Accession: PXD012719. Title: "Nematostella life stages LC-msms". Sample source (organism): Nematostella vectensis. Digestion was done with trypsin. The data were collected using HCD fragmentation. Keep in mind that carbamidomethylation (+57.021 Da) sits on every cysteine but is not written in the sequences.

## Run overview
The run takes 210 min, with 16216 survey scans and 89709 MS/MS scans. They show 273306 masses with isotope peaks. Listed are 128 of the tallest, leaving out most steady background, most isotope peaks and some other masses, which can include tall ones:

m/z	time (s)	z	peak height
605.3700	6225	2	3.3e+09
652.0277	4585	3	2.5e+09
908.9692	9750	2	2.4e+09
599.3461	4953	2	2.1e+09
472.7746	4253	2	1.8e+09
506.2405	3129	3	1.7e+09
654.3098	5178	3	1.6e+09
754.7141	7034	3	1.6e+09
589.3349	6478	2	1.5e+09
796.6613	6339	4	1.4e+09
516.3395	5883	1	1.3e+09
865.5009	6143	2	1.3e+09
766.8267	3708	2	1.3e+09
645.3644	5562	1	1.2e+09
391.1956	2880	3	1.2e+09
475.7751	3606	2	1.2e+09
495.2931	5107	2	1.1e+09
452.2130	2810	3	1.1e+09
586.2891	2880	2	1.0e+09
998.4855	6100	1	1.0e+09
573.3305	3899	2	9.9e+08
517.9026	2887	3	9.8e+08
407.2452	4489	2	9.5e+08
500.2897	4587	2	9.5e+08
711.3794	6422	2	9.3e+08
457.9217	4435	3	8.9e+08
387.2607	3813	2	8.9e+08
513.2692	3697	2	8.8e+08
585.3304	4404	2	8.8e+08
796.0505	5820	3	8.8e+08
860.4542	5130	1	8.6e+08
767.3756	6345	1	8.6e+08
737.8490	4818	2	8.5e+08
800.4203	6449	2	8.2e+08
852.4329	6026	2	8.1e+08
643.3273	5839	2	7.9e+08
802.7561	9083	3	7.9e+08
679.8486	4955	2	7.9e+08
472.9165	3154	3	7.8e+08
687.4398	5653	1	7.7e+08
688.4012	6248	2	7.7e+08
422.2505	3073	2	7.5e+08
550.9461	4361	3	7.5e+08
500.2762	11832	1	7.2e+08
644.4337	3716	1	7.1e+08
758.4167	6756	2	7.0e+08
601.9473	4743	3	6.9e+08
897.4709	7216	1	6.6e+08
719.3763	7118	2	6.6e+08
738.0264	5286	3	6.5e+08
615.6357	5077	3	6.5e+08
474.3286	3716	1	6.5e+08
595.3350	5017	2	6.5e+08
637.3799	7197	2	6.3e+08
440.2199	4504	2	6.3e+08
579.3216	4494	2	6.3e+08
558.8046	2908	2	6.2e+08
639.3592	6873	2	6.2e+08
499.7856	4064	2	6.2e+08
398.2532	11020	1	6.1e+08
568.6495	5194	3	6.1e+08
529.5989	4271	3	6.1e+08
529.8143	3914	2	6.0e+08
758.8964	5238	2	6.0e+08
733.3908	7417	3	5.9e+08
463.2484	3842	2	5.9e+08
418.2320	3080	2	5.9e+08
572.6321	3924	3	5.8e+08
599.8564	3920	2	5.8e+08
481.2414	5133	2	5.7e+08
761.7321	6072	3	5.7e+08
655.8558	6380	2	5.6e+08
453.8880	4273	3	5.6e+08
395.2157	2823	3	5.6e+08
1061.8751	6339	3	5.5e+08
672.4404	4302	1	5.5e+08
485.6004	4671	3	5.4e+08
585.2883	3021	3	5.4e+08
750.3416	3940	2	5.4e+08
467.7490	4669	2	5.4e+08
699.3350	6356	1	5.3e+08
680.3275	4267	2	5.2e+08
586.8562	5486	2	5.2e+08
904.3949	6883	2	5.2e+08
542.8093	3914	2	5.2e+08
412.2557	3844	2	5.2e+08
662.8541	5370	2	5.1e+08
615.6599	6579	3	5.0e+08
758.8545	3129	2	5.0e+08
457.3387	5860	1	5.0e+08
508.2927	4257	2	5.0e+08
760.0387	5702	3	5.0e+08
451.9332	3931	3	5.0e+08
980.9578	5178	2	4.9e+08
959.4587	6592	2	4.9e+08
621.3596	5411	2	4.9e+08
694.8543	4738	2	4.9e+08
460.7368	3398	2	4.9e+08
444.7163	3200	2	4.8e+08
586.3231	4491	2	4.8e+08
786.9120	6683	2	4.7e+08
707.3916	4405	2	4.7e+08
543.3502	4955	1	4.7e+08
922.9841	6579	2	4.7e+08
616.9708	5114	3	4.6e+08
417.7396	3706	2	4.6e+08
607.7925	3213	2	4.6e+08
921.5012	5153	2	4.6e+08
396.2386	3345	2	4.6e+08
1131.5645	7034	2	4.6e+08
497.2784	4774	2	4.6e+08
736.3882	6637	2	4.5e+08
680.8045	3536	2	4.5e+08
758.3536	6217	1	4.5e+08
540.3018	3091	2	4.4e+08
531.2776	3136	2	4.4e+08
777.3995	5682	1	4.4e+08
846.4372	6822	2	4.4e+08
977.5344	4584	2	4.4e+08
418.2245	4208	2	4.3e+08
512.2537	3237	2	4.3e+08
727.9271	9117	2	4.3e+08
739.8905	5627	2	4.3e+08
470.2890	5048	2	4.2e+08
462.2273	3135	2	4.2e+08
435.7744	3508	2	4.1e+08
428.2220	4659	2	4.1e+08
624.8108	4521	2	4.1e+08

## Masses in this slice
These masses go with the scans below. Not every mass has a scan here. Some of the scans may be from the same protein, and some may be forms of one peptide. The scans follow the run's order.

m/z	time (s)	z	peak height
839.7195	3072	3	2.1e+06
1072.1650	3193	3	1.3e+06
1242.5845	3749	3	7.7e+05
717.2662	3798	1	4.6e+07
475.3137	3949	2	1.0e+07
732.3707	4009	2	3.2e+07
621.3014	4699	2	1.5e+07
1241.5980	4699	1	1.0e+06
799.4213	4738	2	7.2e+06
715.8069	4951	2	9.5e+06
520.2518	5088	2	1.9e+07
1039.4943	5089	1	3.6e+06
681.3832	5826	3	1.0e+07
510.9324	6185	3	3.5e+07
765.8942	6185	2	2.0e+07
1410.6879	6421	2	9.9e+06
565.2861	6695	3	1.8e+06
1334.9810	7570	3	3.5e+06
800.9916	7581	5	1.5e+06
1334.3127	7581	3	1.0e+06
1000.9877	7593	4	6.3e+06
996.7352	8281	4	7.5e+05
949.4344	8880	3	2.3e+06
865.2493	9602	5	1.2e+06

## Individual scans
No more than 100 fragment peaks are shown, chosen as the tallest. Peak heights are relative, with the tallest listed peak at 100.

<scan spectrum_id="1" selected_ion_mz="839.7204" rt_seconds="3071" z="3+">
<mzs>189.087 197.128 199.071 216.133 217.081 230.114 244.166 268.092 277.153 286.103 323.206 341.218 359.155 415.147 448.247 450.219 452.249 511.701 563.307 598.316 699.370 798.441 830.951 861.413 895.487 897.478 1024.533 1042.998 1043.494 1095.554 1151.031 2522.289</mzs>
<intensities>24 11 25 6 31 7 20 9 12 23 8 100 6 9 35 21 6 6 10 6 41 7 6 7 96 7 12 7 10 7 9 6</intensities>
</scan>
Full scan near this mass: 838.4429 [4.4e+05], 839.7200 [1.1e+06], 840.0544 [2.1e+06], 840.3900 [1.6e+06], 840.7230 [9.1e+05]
Likeliest peptide: DTSEGTQTETKDEAEPVTEQPPK
Est. probability: 90%
Explained peaks: {"y2": 244.166, "y3": 341.218, "y5": 598.316, "y6": 699.370, "y7": 798.441, "y8": 895.487, "y8++": 448.247, "y9": 1024.533, "y10": 1095.554, "y19++": 1042.998, "y21++": 1151.031, "b2": 217.081, "y3-H2O": 323.206, "y4-NH3": 452.249, "b2-H2O": 199.071, "b3-H2O": 286.103, "b4-H2O": 415.147, "a2": 189.087, "internal PV": 197.128, "internal TQ": 230.114, "internal QTE": 359.155, "y19++ 13C": 1043.494}

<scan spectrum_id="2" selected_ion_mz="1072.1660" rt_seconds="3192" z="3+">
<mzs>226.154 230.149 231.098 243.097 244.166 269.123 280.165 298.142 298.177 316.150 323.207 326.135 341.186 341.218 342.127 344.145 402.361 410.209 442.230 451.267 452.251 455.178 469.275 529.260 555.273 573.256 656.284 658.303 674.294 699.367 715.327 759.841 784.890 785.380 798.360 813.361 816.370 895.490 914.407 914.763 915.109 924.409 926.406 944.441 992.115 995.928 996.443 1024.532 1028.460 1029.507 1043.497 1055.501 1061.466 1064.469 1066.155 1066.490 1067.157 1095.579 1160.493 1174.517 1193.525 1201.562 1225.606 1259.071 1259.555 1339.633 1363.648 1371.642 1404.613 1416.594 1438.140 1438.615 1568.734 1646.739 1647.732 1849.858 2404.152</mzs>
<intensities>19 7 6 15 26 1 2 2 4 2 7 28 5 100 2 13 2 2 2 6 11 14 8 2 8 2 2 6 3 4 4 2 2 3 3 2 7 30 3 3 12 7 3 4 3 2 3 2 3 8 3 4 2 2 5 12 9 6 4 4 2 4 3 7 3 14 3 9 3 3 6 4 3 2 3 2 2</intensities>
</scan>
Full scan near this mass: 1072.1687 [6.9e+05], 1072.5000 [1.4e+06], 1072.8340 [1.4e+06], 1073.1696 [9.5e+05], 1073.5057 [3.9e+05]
Against scan 1, the neutral mass is about 697.34 Da heavier. Recurring here: scan 1's y2, y3, y6, y8 and y9. Shifted by that mass: scan 1's b2 to 914.407 (b8 here).
Likeliest peptide: (+42.01)-AETEPKDTSEGTQTETKDEAEPVTEQPPK
Est. probability: 99%
Explained peaks: {"y2": 244.166, "y3": 341.218, "y4": 469.275, "y6": 699.367, "y8": 895.490, "y9": 1024.532, "y10": 1095.579, "y12": 1339.633, "y14++": 784.890, "y22++": 1201.562, "y23++": 1259.071, "y25++": 1371.642, "b2": 243.097, "b3": 344.145, "b7": 813.361, "b8": 914.407, "b13": 1416.594, "b18++": 995.928, "b21++": 1160.493, "y2-H2O": 226.154, "y3-H2O": 323.207, "y4-H2O": 451.267, "y4-NH3": 452.251, "y6-H2O++": 341.186, "b3-H2O": 326.135, "b4-H2O": 455.178, "a3": 316.150, "precursor-H2O+++": 1066.155, "precursor-NH3+++": 1066.490, "internal TK": 230.149, "internal ET": 231.098, "internal PVT-H2O": 280.165, "internal AEP": 298.142, "internal PVT": 298.177, "internal PKDT": 442.230, "internal PKDTS": 529.260, "internal PVTEQ": 555.273, "internal PKDTSE": 658.303}

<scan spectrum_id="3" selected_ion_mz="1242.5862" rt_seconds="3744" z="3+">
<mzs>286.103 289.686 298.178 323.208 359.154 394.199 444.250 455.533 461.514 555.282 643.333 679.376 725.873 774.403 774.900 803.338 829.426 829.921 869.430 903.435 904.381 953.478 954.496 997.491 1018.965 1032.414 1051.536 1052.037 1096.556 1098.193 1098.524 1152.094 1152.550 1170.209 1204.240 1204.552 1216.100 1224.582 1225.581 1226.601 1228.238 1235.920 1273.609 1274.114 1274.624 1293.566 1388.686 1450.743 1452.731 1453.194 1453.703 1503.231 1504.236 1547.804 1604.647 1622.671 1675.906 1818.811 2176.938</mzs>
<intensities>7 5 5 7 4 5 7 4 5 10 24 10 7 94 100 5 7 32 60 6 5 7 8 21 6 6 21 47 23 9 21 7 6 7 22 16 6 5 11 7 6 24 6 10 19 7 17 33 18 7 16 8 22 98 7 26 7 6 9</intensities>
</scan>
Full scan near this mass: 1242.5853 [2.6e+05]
Likeliest peptide: DTSEGTQTETKDEAEPVTEQPPKEVQPELHSMR selected as M+2
Est. probability: 90%
Explained peaks: {"y5": 643.333, "y7": 869.430, "y8": 997.491, "y9": 1096.556, "y10": 1225.581, "y12": 1450.743, "y12++": 725.873, "y13": 1547.804, "y13++": 774.403, "y16++": 953.478, "y18++": 1051.536, "y21++": 1216.100, "y22++": 1273.609, "y26++": 1503.231, "b15": 1622.671, "b17": 1818.811, "b20": 2176.938, "y14-H2O++": 829.426, "y14-NH3++": 829.921, "b3-H2O": 286.103, "b10-H2O": 1032.414, "b15-H2O": 1604.647, "precursor-H2O+++": 1235.920, "internal PVT": 298.178, "internal PPK": 323.208, "internal QTE": 359.154, "internal PPKEVQ": 679.376, "y13++ 13C": 774.900, "y18++ 13C": 1052.037, "y22++ 13C": 1274.114, "y22++ 13C2": 1274.624}

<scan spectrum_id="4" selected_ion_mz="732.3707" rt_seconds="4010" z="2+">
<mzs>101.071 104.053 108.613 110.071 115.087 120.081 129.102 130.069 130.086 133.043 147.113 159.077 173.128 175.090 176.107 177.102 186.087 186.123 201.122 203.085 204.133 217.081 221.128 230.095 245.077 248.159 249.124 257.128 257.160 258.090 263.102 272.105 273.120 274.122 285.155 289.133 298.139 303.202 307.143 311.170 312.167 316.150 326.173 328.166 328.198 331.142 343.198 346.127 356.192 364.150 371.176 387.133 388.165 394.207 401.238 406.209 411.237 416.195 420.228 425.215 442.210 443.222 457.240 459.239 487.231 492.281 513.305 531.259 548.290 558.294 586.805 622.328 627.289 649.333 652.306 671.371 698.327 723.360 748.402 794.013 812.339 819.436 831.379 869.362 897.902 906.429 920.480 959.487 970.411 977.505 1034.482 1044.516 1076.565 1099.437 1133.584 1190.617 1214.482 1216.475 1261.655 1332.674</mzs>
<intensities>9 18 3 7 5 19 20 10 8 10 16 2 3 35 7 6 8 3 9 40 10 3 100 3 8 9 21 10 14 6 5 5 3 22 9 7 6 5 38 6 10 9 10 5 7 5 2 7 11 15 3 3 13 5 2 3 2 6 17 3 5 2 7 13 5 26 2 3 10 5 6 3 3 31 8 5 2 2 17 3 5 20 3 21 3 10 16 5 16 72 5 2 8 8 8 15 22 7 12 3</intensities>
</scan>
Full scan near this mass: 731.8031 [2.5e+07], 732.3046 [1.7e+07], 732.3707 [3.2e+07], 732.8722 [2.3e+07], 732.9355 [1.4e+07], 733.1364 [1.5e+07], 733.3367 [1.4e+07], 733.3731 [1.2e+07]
Likeliest peptide: MAAGGVGTAVTQICK
Est. probability: 99%
Explained peaks: {"y1": 147.113, "y2": 307.143, "y3": 420.228, "y4": 548.290, "y5": 649.333, "y6": 748.402, "y7": 819.436, "y8": 920.480, "y9": 977.505, "y10": 1076.565, "y11": 1133.584, "y12": 1190.617, "y13": 1261.655, "y14": 1332.674, "b2": 203.085, "b3": 274.122, "b4": 331.142, "b5": 388.165, "b6": 487.231, "b12": 1044.516, "y1-H2O": 129.102, "y1-NH3": 130.086, "y2-H2O": 289.133, "y4-NH3": 531.259, "y9-H2O": 959.487, "y11-H2O++": 558.294, "y12-H2O++": 586.805, "y13-H2O++": 622.328, "b8-H2O": 627.289, "b9-H2O": 698.327, "a2": 175.090, "a6": 459.239, "precursor-H2O++": 723.360, "internal GT": 159.077, "internal VT-CO": 173.128, "internal AGG": 186.087, "internal VT": 201.122, "internal AGGV": 285.155, "internal TQI": 343.198, "Imm-Q": 101.071, "Imm-M": 104.053, "Imm-C(cam)": 133.043}

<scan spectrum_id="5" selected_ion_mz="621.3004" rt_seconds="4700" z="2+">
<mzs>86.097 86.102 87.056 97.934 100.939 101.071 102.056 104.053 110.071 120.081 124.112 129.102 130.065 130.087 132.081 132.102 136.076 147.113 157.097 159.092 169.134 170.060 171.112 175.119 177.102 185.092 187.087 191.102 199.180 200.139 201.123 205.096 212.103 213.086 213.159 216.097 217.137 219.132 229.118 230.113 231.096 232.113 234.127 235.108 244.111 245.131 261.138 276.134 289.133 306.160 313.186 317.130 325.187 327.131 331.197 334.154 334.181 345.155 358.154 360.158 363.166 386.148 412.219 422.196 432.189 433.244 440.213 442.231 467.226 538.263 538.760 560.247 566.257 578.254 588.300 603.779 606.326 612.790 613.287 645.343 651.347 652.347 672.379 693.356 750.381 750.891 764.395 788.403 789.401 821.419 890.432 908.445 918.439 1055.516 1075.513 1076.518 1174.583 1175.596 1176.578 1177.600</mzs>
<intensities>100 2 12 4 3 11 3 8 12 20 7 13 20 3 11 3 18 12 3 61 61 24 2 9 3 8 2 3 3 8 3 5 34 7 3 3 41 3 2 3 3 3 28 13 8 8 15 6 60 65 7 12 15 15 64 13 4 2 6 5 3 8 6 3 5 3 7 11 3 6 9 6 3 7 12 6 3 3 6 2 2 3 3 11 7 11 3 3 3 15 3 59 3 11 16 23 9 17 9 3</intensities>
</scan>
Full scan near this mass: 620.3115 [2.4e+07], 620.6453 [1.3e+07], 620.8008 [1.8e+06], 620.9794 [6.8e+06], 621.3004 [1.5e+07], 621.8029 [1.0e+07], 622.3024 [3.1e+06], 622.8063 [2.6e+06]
Likeliest peptide: WFSGASFQPSK
Est. probability: 99%
Explained peaks: {"y1": 147.113, "y3": 331.197, "y5": 606.326, "y6": 693.356, "y7": 764.395, "y8": 821.419, "y9": 908.445, "y10": 1055.516, "b2": 334.154, "y1-H2O": 129.102, "y1-NH3": 130.087, "y3-H2O": 313.186, "y4-NH3": 442.231, "y9-H2O": 890.432, "a2": 306.160, "precursor-NH3++": 612.790, "internal SGA": 216.097, "internal SFQ-H2O": 345.155, "internal SFQ": 363.166, "Imm-Q": 101.071, "Imm-F": 120.081, "Imm-W": 159.092}

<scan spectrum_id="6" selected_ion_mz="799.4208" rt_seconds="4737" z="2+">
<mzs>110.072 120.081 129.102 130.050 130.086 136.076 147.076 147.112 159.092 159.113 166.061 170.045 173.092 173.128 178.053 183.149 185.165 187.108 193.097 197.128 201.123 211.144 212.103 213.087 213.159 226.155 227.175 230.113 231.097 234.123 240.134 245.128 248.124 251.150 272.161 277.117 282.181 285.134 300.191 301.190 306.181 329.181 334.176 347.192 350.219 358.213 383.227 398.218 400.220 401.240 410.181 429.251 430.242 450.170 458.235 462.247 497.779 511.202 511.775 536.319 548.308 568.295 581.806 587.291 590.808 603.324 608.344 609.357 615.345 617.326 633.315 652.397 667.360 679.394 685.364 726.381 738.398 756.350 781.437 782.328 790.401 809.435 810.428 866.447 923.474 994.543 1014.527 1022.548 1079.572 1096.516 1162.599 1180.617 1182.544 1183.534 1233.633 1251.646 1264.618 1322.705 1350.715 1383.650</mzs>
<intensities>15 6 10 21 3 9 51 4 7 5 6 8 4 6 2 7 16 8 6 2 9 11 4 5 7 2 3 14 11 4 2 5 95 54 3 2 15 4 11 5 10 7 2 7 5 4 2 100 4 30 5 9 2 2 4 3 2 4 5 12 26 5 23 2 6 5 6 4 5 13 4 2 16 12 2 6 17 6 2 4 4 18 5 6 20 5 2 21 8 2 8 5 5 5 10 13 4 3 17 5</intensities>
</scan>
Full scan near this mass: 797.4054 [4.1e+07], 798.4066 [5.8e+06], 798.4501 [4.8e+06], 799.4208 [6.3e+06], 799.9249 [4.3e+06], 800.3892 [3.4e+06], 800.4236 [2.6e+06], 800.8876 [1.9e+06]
Likeliest peptide: SVLVHMAAGGVGTAVTQ
Est. probability: 99%
Explained peaks: {"y1": 147.076, "y2": 248.124, "y3": 347.192, "b2": 187.108, "b3": 300.191, "b5": 536.319, "b6": 667.360, "b7": 738.398, "b8": 809.435, "b9": 866.447, "b10": 923.474, "b10++": 462.247, "b11": 1022.548, "b11++": 511.775, "b12": 1079.572, "b13": 1180.617, "b13++": 590.808, "b14": 1251.646, "b15": 1350.715, "b16++": 726.381, "y1-NH3": 130.050, "y2-H2O": 230.113, "y2-NH3": 231.097, "y3-H2O": 329.181, "y4-H2O": 400.220, "y13-NH3": 1182.544, "b3-H2O": 282.181, "b13-H2O": 1162.599, "b13-H2O++": 581.806, "b14-H2O": 1233.633, "b14-H2O++": 617.326, "a2": 159.113, "a8": 781.437, "a11": 994.543, "internal TA": 173.092, "internal VT-CO": 173.128, "internal VL-CO": 185.165, "internal VT": 201.123, "internal VL": 213.159, "internal TAV": 272.161, "internal LVH": 350.219, "Imm-H": 110.072}

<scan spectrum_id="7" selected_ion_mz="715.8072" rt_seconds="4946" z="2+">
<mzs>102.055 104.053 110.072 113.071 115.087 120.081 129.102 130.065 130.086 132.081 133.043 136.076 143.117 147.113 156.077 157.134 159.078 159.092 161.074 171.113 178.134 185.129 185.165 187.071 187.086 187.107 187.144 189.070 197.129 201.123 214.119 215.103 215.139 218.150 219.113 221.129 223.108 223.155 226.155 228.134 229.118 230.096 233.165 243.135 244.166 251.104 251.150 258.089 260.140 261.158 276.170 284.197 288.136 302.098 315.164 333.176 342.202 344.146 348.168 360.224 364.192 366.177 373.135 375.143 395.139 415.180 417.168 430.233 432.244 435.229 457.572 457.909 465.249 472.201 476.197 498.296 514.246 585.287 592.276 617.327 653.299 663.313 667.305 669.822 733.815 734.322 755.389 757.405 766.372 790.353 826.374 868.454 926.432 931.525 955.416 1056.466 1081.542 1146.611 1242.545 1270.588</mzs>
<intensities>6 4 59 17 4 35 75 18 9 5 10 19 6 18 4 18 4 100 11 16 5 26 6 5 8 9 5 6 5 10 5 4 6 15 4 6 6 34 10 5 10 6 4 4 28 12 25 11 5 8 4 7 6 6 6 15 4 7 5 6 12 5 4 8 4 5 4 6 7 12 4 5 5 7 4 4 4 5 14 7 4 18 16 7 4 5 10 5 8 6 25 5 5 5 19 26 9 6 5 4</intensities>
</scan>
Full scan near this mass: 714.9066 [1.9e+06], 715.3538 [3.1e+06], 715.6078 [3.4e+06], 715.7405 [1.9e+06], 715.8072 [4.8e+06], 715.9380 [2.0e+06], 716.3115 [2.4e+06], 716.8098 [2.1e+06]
Likeliest peptide: GMWTEYACVDAK
Est. probability: 99%
Explained peaks: {"y1": 147.113, "y2": 218.150, "y3": 333.176, "y4": 432.244, "y5": 592.276, "y6": 663.313, "y7": 826.374, "y8": 955.416, "y9": 1056.466, "y10": 1242.545, "b2": 189.070, "b4": 476.197, "y1-H2O": 129.102, "y1-NH3": 130.086, "y2-NH3": 201.123, "y3-H2O": 315.164, "a2": 161.074, "internal YAC": 395.139, "Imm-E": 102.055, "Imm-M": 104.053, "Imm-C(cam)": 133.043, "Imm-Y": 136.076, "Imm-W": 159.092}

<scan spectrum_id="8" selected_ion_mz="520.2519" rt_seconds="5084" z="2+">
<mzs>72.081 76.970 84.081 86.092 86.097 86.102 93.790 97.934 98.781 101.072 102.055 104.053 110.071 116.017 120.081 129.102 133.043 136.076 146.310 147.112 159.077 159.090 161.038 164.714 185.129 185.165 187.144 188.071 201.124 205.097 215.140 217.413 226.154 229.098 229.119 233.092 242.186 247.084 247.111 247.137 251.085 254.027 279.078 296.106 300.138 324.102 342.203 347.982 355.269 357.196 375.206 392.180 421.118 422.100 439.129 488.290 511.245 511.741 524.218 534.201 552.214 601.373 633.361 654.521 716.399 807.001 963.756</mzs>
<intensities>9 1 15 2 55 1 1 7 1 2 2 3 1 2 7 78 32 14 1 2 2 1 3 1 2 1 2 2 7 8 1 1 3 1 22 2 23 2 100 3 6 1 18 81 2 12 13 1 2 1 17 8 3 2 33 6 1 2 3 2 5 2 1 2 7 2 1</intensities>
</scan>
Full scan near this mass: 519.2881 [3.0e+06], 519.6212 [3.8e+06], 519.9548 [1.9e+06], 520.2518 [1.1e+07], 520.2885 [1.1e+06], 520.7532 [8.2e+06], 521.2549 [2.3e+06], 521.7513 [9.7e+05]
Likeliest peptide: CYDLLKPM
Est. probability: 99%
Explained peaks: {"y2": 247.111, "y3": 375.206, "y4": 488.290, "y5": 601.373, "y6": 716.399, "b2": 324.102, "b3": 439.129, "b4": 552.214, "y2-H2O": 229.098, "y3-H2O": 357.196, "b3-H2O": 421.118, "b4-H2O": 534.201, "a1": 133.043, "a2": 296.106, "a4": 524.218, "precursor-H2O++": 511.245, "precursor-NH3++": 511.741, "internal DL-CO": 201.124, "internal KP": 226.154, "internal DL": 229.119, "internal LK": 242.186, "internal DLL": 342.203, "internal LLK": 355.269, "internal YDL": 392.180, "Imm-K-NH3": 84.081, "Imm-L/I": 86.097, "Imm-M": 104.053, "Imm-Y": 136.076}

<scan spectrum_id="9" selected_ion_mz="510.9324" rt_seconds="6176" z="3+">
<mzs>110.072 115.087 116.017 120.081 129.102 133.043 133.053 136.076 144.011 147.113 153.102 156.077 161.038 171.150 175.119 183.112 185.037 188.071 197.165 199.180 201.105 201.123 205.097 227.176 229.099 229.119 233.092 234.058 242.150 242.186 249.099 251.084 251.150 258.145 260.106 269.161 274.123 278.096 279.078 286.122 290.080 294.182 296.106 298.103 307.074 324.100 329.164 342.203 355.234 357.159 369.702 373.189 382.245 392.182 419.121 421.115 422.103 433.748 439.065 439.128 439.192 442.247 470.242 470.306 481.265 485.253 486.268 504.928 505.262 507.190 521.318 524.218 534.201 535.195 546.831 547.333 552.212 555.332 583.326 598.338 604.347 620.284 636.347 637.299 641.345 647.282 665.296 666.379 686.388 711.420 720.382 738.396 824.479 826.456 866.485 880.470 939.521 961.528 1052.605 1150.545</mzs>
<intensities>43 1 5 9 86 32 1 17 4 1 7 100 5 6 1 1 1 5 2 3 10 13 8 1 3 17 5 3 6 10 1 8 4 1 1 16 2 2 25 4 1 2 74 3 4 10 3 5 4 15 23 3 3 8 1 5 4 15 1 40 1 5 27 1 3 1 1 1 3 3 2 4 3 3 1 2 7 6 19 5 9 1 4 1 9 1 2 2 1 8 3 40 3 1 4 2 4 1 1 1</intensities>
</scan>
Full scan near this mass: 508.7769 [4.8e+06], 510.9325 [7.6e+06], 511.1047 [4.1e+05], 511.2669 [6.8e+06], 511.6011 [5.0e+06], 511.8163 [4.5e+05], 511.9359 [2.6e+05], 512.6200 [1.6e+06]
Compared with scan 8, the neutral mass is about 491.29 Da heavier. Recurring here: that scan's b2, b3 and b4. Shifted by that mass: scan 8's y2 to 738.396 (y7 here), y3 to 866.485 (y8 here).
Likeliest peptide: CYDLLKPMGALIH
Est. probability: 99%
Explained peaks: {"y1": 156.077, "y2": 269.161, "y3": 382.245, "y6": 641.345, "y7": 738.396, "y7++": 369.702, "y8": 866.485, "y8++": 433.748, "y10++": 546.831, "y11++": 604.347, "b2": 324.100, "b3": 439.128, "b4": 552.212, "b5": 665.296, "y2-H2O": 251.150, "b3-H2O": 421.115, "b4-H2O": 534.201, "b5-H2O": 647.282, "a1": 133.043, "a2": 296.106, "a4": 524.218, "a5": 637.299, "precursor-H2O+++": 504.928, "internal LL-CO": 199.180, "internal PM-CO": 201.105, "internal DL-CO": 201.123, "internal LL": 227.176, "internal PM": 229.099, "internal DL": 229.119, "internal GAL": 242.150, "internal LK": 242.186, "internal MGA": 260.106, "internal PMG": 286.122, "internal DLL": 342.203, "internal GALI": 355.234, "internal PMGA": 357.159, "internal MGAL": 373.189, "internal YDL": 392.182, "internal PMGAL": 470.242, "internal YDLL": 505.262, "internal PMGALI": 583.326, "Imm-H": 110.072, "Imm-Y": 136.076}

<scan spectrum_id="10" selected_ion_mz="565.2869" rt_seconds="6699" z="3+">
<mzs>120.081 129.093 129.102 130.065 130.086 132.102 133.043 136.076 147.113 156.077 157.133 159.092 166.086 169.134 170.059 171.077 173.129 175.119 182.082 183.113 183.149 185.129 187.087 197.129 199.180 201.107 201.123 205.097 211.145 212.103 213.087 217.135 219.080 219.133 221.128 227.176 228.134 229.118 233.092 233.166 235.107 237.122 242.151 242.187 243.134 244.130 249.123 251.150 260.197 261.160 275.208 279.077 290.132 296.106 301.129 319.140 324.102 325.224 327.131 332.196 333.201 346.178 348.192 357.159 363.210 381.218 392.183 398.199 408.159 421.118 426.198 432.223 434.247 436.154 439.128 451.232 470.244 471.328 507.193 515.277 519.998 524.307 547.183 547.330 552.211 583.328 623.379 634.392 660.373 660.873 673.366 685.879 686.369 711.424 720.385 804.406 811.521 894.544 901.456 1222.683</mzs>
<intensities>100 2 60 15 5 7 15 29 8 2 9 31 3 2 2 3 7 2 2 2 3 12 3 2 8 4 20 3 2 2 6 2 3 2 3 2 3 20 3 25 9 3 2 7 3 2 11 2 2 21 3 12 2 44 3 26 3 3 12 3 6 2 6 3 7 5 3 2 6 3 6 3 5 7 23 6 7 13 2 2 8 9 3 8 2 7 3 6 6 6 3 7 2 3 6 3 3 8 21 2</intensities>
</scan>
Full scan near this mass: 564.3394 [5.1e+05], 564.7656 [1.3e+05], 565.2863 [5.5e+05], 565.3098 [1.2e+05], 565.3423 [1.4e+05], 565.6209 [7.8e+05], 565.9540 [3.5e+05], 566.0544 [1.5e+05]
Against scan 9, the neutral mass is about 163.06 Da heavier. Recurring here: scan 9's b2, b3 and b4. Moved by the same mass, divided by the ion's charge: scan 9's y1 to 319.140 (y2 here), y2 to 432.223 (y3 here), y6 to 804.406 (y7 here), y7 to 901.456 (y8 here), y7++ to 451.232 (y8++ here).
Likeliest peptide: CYDLLKPMGALIHY
Est. probability: 99%
Explained peaks: {"y1": 182.082, "y2": 319.140, "y3": 432.223, "y6": 673.366, "y7": 804.406, "y8": 901.456, "y8++": 451.232, "y9++": 515.277, "y12++": 685.879, "b2": 324.102, "b3": 439.128, "b4": 552.211, "y2-H2O": 301.129, "b3-H2O": 421.118, "a1": 133.043, "a2": 296.106, "internal GAL": 242.151, "internal PMGA": 357.159, "internal YDL": 392.183, "internal PMGAL": 470.244, "internal PMGALI": 583.328, "Imm-Y": 136.076}

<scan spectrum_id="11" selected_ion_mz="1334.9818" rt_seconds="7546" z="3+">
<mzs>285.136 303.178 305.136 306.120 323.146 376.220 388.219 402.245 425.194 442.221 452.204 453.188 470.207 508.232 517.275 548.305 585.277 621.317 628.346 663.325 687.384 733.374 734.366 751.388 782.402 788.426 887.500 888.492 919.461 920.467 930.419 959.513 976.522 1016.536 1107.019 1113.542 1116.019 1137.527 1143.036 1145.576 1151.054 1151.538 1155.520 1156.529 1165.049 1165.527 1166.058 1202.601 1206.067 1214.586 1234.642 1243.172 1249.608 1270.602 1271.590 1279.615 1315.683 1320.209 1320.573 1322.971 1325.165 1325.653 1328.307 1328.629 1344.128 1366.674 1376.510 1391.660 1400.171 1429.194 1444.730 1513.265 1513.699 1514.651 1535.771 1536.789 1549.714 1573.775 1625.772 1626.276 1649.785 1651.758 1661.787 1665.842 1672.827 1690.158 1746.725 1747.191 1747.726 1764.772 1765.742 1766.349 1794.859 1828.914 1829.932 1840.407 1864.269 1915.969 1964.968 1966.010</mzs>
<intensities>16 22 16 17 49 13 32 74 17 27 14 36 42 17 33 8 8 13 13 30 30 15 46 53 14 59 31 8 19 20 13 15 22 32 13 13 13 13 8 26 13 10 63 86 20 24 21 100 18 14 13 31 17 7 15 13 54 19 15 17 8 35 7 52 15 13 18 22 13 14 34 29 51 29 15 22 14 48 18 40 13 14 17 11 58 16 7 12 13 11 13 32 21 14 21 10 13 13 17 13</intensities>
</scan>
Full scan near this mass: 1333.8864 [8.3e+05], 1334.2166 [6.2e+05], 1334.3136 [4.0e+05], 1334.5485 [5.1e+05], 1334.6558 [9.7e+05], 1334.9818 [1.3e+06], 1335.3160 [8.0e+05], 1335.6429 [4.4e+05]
Likeliest peptide: QGHFPLAPKPPYVCGFECSGVVEELGEEVTGIDVGAR selected as M+2
Est. probability: 99%
Explained peaks: {"y3": 303.178, "y4": 402.245, "y5": 517.275, "y7": 687.384, "y8": 788.426, "y9": 887.500, "y10": 1016.536, "y11": 1145.576, "y12": 1202.601, "y13": 1315.683, "y14": 1444.730, "y15": 1573.775, "y16": 1672.827, "y18": 1828.914, "y19": 1915.969, "y30++": 1625.772, "y33++": 1766.349, "b3": 323.146, "b4": 470.207, "b7": 751.388, "b9": 976.522, "b21++": 1165.049, "b22++": 1214.586, "b25++": 1400.171, "b3-H2O": 305.136, "b3-NH3": 306.120, "b4-H2O": 452.204, "b4-NH3": 453.188, "b6-NH3": 663.325, "b7-H2O": 733.374, "b7-NH3": 734.366, "b9-NH3": 959.513, "b20-NH3++": 1107.019, "b21-NH3++": 1156.529, "b22-NH3++": 1206.067, "b23-NH3++": 1270.602, "b25-NH3++": 1391.660, "a4": 442.221, "precursor-H2O+++": 1328.307, "precursor-NH3+++": 1328.629, "internal HF": 285.136, "y30++ 13C": 1626.276, "y18 13C": 1829.932}

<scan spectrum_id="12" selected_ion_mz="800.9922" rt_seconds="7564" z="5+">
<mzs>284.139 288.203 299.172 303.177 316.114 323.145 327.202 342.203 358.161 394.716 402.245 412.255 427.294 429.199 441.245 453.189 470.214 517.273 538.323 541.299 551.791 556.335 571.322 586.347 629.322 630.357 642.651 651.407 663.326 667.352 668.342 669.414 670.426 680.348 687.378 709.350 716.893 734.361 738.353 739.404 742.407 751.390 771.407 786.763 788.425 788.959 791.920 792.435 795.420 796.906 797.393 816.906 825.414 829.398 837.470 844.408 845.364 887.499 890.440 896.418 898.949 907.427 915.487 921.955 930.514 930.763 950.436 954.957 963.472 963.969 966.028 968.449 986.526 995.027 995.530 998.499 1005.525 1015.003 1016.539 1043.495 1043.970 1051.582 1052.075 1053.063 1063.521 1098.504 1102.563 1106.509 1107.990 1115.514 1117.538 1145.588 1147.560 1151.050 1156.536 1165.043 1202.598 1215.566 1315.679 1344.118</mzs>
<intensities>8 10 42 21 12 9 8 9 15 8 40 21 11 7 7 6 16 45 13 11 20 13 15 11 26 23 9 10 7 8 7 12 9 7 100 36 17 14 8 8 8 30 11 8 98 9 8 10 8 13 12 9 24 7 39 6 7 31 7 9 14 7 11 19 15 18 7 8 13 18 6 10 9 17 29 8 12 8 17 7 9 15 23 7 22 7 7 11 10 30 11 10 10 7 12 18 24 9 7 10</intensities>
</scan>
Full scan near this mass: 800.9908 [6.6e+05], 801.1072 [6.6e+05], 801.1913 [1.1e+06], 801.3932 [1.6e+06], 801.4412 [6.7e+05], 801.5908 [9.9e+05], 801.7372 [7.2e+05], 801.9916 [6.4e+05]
Likeliest peptide: QGHFPLAPKPPYVCGFECSGVVEELGEEVTGIDVGAR
Est. probability: 99%
Explained peaks: {"y3": 303.177, "y4": 402.245, "y5": 517.273, "y6": 630.357, "y7": 687.378, "y8": 788.425, "y8++": 394.716, "y9": 887.499, "y10": 1016.539, "y11": 1145.588, "y12": 1202.598, "y13": 1315.679, "b3": 323.145, "b4": 470.214, "b5++": 284.139, "b6": 680.348, "b7": 751.390, "b12++": 667.352, "b13++": 716.893, "b14++": 796.906, "b15++": 825.414, "b16++": 898.949, "b17++": 963.472, "b17+++": 642.651, "b18++": 1043.495, "b20++": 1115.514, "b21++": 1165.043, "y8-NH3": 771.407, "b4-NH3": 453.189, "b6-NH3": 663.326, "b7-NH3": 734.361, "b15-NH3++": 816.906, "b16-NH3++": 890.440, "b17-NH3++": 954.957, "b20-H2O++": 1106.509, "b21-NH3++": 1156.536, "precursor-H2O^5": 797.393, "internal GEE": 316.114, "internal VEE": 358.161, "internal EELG": 429.199, "b17++ 13C": 963.969}

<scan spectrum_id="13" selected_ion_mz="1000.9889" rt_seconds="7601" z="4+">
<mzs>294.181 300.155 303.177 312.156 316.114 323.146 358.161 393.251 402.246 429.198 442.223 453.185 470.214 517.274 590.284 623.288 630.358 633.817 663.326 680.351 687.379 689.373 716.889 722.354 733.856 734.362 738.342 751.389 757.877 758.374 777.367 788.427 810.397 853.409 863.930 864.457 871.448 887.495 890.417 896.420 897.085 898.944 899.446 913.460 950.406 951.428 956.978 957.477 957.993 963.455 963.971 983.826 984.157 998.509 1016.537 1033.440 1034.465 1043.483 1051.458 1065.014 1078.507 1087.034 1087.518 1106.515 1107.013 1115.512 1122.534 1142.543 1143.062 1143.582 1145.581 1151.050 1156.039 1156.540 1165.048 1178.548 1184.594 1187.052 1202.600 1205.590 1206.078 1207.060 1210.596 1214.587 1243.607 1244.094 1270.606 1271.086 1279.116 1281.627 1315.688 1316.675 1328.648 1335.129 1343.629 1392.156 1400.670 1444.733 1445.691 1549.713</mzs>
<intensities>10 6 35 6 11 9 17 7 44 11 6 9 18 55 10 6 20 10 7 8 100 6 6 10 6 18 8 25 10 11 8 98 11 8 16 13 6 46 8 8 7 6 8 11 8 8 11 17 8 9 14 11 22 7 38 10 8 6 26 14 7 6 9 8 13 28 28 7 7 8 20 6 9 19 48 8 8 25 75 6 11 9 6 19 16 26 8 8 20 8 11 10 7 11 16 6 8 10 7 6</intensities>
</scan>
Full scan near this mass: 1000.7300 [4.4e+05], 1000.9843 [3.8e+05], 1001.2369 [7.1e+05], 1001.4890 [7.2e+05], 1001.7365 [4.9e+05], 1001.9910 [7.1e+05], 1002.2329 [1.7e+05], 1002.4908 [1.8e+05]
Same neutral mass as scan 12, in a different charge state. Recurring here: that scan's y6, y7, y8, y9, y10, y11, y12 and y13.
Likeliest peptide: QGHFPLAPKPPYVCGFECSGVVEELGEEVTGIDVGAR
Est. probability: 99%
Explained peaks: {"y3": 303.177, "y4": 402.246, "y5": 517.274, "y6": 630.358, "y7": 687.379, "y8": 788.427, "y9": 887.495, "y10": 1016.537, "y11": 1145.581, "y12": 1202.600, "y13": 1315.688, "y14": 1444.733, "b3": 323.146, "b4": 470.214, "b6": 680.351, "b7": 751.389, "b13++": 716.889, "b16++": 898.944, "b18++": 1043.483, "b20++": 1115.512, "b21++": 1165.048, "b22++": 1214.587, "b23++": 1279.116, "b24++": 1343.629, "y12-H2O": 1184.594, "b4-NH3": 453.185, "b6-NH3": 663.326, "b7-NH3": 734.362, "b12-NH3": 1316.675, "b20-H2O++": 1106.515, "b21-H2O++": 1156.039, "b21-NH3++": 1156.540, "b22-NH3++": 1206.078, "a4": 442.223, "internal ELG": 300.155, "internal GEE": 316.114, "internal VEE": 358.161, "internal EELG": 429.198, "b16++ 13C": 899.446, "b20-H2O++ 13C": 1107.013}

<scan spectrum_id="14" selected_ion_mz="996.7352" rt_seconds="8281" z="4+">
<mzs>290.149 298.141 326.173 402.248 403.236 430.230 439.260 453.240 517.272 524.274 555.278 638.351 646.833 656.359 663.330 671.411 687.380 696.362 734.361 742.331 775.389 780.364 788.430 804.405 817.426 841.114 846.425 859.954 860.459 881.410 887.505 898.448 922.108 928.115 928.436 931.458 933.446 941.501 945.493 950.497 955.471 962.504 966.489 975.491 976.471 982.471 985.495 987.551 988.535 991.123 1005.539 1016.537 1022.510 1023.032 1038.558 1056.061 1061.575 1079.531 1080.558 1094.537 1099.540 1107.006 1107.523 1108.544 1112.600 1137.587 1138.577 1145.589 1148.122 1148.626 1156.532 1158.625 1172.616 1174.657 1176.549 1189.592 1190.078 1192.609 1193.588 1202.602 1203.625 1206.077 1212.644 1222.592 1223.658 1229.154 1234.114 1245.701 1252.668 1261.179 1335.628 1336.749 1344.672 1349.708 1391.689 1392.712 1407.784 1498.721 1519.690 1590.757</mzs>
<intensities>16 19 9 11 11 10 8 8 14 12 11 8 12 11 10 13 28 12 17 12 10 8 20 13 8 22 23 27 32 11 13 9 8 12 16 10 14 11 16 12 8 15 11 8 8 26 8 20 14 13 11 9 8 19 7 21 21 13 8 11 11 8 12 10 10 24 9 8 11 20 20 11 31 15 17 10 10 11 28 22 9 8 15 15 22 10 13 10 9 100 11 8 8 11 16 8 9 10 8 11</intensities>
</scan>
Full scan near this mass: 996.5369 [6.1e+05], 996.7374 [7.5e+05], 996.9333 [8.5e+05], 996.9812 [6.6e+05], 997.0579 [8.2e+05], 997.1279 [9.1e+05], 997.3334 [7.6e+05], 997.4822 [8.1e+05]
Compared with scan 12, this peptide measures about 17.01 Da lighter. The peaks in common include that scan's y4, y5, y7, y8, y9, y10, y11 and y12. Shifted by that mass, divided by the ion's charge: that scan's b6 to 663.330, b7 to 734.361, b20++ to 1107.006, b21++ to 1156.532.
Likeliest peptide: (-17.03)-QGHFPLAPKPPYVCGFECSGVVEELGEEVTGIDVGAR
Est. probability: 90%
Explained peaks: {"y4": 402.248, "y5": 517.272, "y7": 687.380, "y8": 788.430, "y9": 887.505, "y10": 1016.537, "y11": 1145.589, "y12": 1202.602, "y22++": 1176.549, "b6": 663.330, "b7": 734.361, "b20++": 1107.006, "b21++": 1156.532, "b22++": 1206.077, "b25+++": 928.115, "b9-H2O": 941.501, "b10-H2O": 1038.558}

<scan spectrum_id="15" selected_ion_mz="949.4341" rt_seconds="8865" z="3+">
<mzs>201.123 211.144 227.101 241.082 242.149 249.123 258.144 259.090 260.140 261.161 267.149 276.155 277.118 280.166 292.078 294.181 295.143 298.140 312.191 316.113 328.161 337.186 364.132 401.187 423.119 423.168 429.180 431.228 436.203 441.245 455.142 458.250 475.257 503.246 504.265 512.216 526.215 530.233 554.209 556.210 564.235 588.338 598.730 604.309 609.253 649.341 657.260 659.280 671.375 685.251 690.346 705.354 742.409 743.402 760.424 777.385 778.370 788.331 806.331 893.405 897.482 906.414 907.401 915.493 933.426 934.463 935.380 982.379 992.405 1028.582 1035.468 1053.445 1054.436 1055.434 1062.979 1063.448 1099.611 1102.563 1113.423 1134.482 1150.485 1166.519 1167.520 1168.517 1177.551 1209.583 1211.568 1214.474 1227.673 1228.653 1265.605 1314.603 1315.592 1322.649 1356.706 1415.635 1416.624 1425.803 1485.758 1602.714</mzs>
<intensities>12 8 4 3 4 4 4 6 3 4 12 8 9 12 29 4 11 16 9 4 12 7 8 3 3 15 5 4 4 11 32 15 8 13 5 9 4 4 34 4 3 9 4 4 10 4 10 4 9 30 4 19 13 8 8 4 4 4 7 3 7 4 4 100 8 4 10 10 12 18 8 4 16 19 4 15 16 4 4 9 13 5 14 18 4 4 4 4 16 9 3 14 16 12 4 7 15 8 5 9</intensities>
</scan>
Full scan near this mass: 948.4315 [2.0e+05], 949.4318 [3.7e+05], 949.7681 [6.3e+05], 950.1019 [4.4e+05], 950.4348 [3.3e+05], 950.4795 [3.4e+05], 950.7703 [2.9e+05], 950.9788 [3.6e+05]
Likeliest peptide: MCYVMPEAMTFEEGAAIPITYLTAH
Est. probability: 99%
Explained peaks: {"y3": 328.161, "y4": 441.245, "y5": 604.309, "y6": 705.354, "y8": 915.493, "y8++": 458.250, "y9": 1028.582, "y10": 1099.611, "y12": 1227.673, "y13": 1356.706, "y14": 1485.758, "b2": 292.078, "b3": 455.142, "b4": 554.209, "b5": 685.251, "b8": 982.379, "b9": 1113.423, "b10": 1214.474, "y8-H2O": 897.482, "a4": 526.215, "a5": 657.260, "internal PIT-H2O": 294.181, "internal PEA": 298.140, "internal PIT": 312.191, "internal EEG": 316.113, "internal CYV": 423.168, "internal MPEA": 429.180, "internal PITY": 475.257, "internal PITYL": 588.338}

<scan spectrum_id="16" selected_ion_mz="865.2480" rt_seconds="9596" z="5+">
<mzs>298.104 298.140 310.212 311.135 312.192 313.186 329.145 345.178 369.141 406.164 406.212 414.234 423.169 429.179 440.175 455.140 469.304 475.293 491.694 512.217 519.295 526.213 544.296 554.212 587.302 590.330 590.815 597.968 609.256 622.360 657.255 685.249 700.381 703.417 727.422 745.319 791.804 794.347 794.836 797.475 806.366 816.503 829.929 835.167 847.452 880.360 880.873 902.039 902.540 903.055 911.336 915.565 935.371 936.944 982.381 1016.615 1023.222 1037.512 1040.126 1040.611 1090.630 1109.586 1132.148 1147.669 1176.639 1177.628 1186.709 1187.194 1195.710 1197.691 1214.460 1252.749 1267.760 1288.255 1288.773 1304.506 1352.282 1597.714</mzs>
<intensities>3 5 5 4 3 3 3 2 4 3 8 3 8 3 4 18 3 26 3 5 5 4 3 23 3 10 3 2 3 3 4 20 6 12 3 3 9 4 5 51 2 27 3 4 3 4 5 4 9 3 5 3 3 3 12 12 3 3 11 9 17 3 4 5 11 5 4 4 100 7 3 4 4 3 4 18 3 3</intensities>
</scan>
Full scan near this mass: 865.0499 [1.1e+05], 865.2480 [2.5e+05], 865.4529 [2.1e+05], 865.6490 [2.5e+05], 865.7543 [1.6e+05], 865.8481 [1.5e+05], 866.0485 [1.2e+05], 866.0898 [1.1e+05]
Likeliest peptide: MCYVMPEAMTFEEGAAIPITYLTAHLILFHLGNLGLRK selected as M+1
Est. probability: 90%
Explained peaks: {"y11": 1267.760, "y16++": 902.039, "y18++": 1040.126, "y19++": 1090.630, "y19+++": 727.422, "y21++": 1195.710, "y21+++": 797.475, "y22+++": 835.167, "b3": 455.140, "b4": 554.212, "b5": 685.249, "b7": 911.336, "b8": 982.381, "b10": 1214.460, "y21-H2O++": 1186.709, "y21-NH3++": 1187.194, "a4": 526.213, "a5": 657.255, "internal PEA": 298.140, "internal PIT": 312.192, "internal GAAI": 313.186, "internal EGAA": 329.145, "internal CYV": 423.169, "internal MPEA": 429.179, "y16++ 13C": 902.540}

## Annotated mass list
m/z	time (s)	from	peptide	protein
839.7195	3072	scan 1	DTSEGTQTETKDEAEPVTEQPPK	Enoyl reductase (ER) domain-containing protein (A7RMP3)
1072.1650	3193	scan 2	(+42.01)-AETEPKDTSEGTQTETKDEAEPVTEQPPK	Enoyl reductase (ER) domain-containing protein (A7RMP3)
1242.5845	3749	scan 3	DTSEGTQTETKDEAEPVTEQPPKEVQPELHSMR selected as M+2	Enoyl reductase (ER) domain-containing protein (A7RMP3)
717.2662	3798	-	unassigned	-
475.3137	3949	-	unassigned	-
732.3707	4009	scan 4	MAAGGVGTAVTQICK	Enoyl reductase (ER) domain-containing protein (A7RMP3)
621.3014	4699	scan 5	WFSGASFQPSK	Enoyl reductase (ER) domain-containing protein (A7RMP3)
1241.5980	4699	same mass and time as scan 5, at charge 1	WFSGASFQPSK	Enoyl reductase (ER) domain-containing protein (A7RMP3)
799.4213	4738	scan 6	SVLVHMAAGGVGTAVTQ	Enoyl reductase (ER) domain-containing protein (A7RMP3)
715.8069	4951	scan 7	GMWTEYACVDAK	Enoyl reductase (ER) domain-containing protein (A7RMP3)
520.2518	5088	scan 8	CYDLLKPM	Enoyl reductase (ER) domain-containing protein (A7RMP3)
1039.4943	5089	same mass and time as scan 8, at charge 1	CYDLLKPM	Enoyl reductase (ER) domain-containing protein (A7RMP3)
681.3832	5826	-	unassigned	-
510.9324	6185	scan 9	CYDLLKPMGALIH	Enoyl reductase (ER) domain-containing protein (A7RMP3)
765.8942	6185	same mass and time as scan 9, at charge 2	CYDLLKPMGALIH	Enoyl reductase (ER) domain-containing protein (A7RMP3)
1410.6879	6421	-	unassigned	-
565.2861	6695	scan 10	CYDLLKPMGALIHY	Enoyl reductase (ER) domain-containing protein (A7RMP3)
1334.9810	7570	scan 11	QGHFPLAPKPPYVCGFECSGVVEELGEEVTGIDVGAR selected as M+2	Enoyl reductase (ER) domain-containing protein (A7RMP3)
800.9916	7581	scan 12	QGHFPLAPKPPYVCGFECSGVVEELGEEVTGIDVGAR	Enoyl reductase (ER) domain-containing protein (A7RMP3)
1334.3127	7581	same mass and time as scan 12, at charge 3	QGHFPLAPKPPYVCGFECSGVVEELGEEVTGIDVGAR	Enoyl reductase (ER) domain-containing protein (A7RMP3)
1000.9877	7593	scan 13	QGHFPLAPKPPYVCGFECSGVVEELGEEVTGIDVGAR	Enoyl reductase (ER) domain-containing protein (A7RMP3)
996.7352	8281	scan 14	(-17.03)-QGHFPLAPKPPYVCGFECSGVVEELGEEVTGIDVGAR	Enoyl reductase (ER) domain-containing protein (A7RMP3)
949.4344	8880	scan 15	MCYVMPEAMTFEEGAAIPITYLTAH	Enoyl reductase (ER) domain-containing protein (A7RMP3)
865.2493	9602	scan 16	MCYVMPEAMTFEEGAAIPITYLTAHLILFHLGNLGLRK selected as M+1	Enoyl reductase (ER) domain-containing protein (A7RMP3)

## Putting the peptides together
- Scans 1, 2, 3, 4, 5, 6, 7, 8, 9, 10, 11, 12, 13, 14, 15 and 16: 13 peptides of Enoyl reductase (ER) domain-containing protein (NEMVEDRAFT_v1g86996, A7RMP3). These scans cover residues 2-40, 86-122, 130-199, 261-274 and 301-311 of its 388 residues.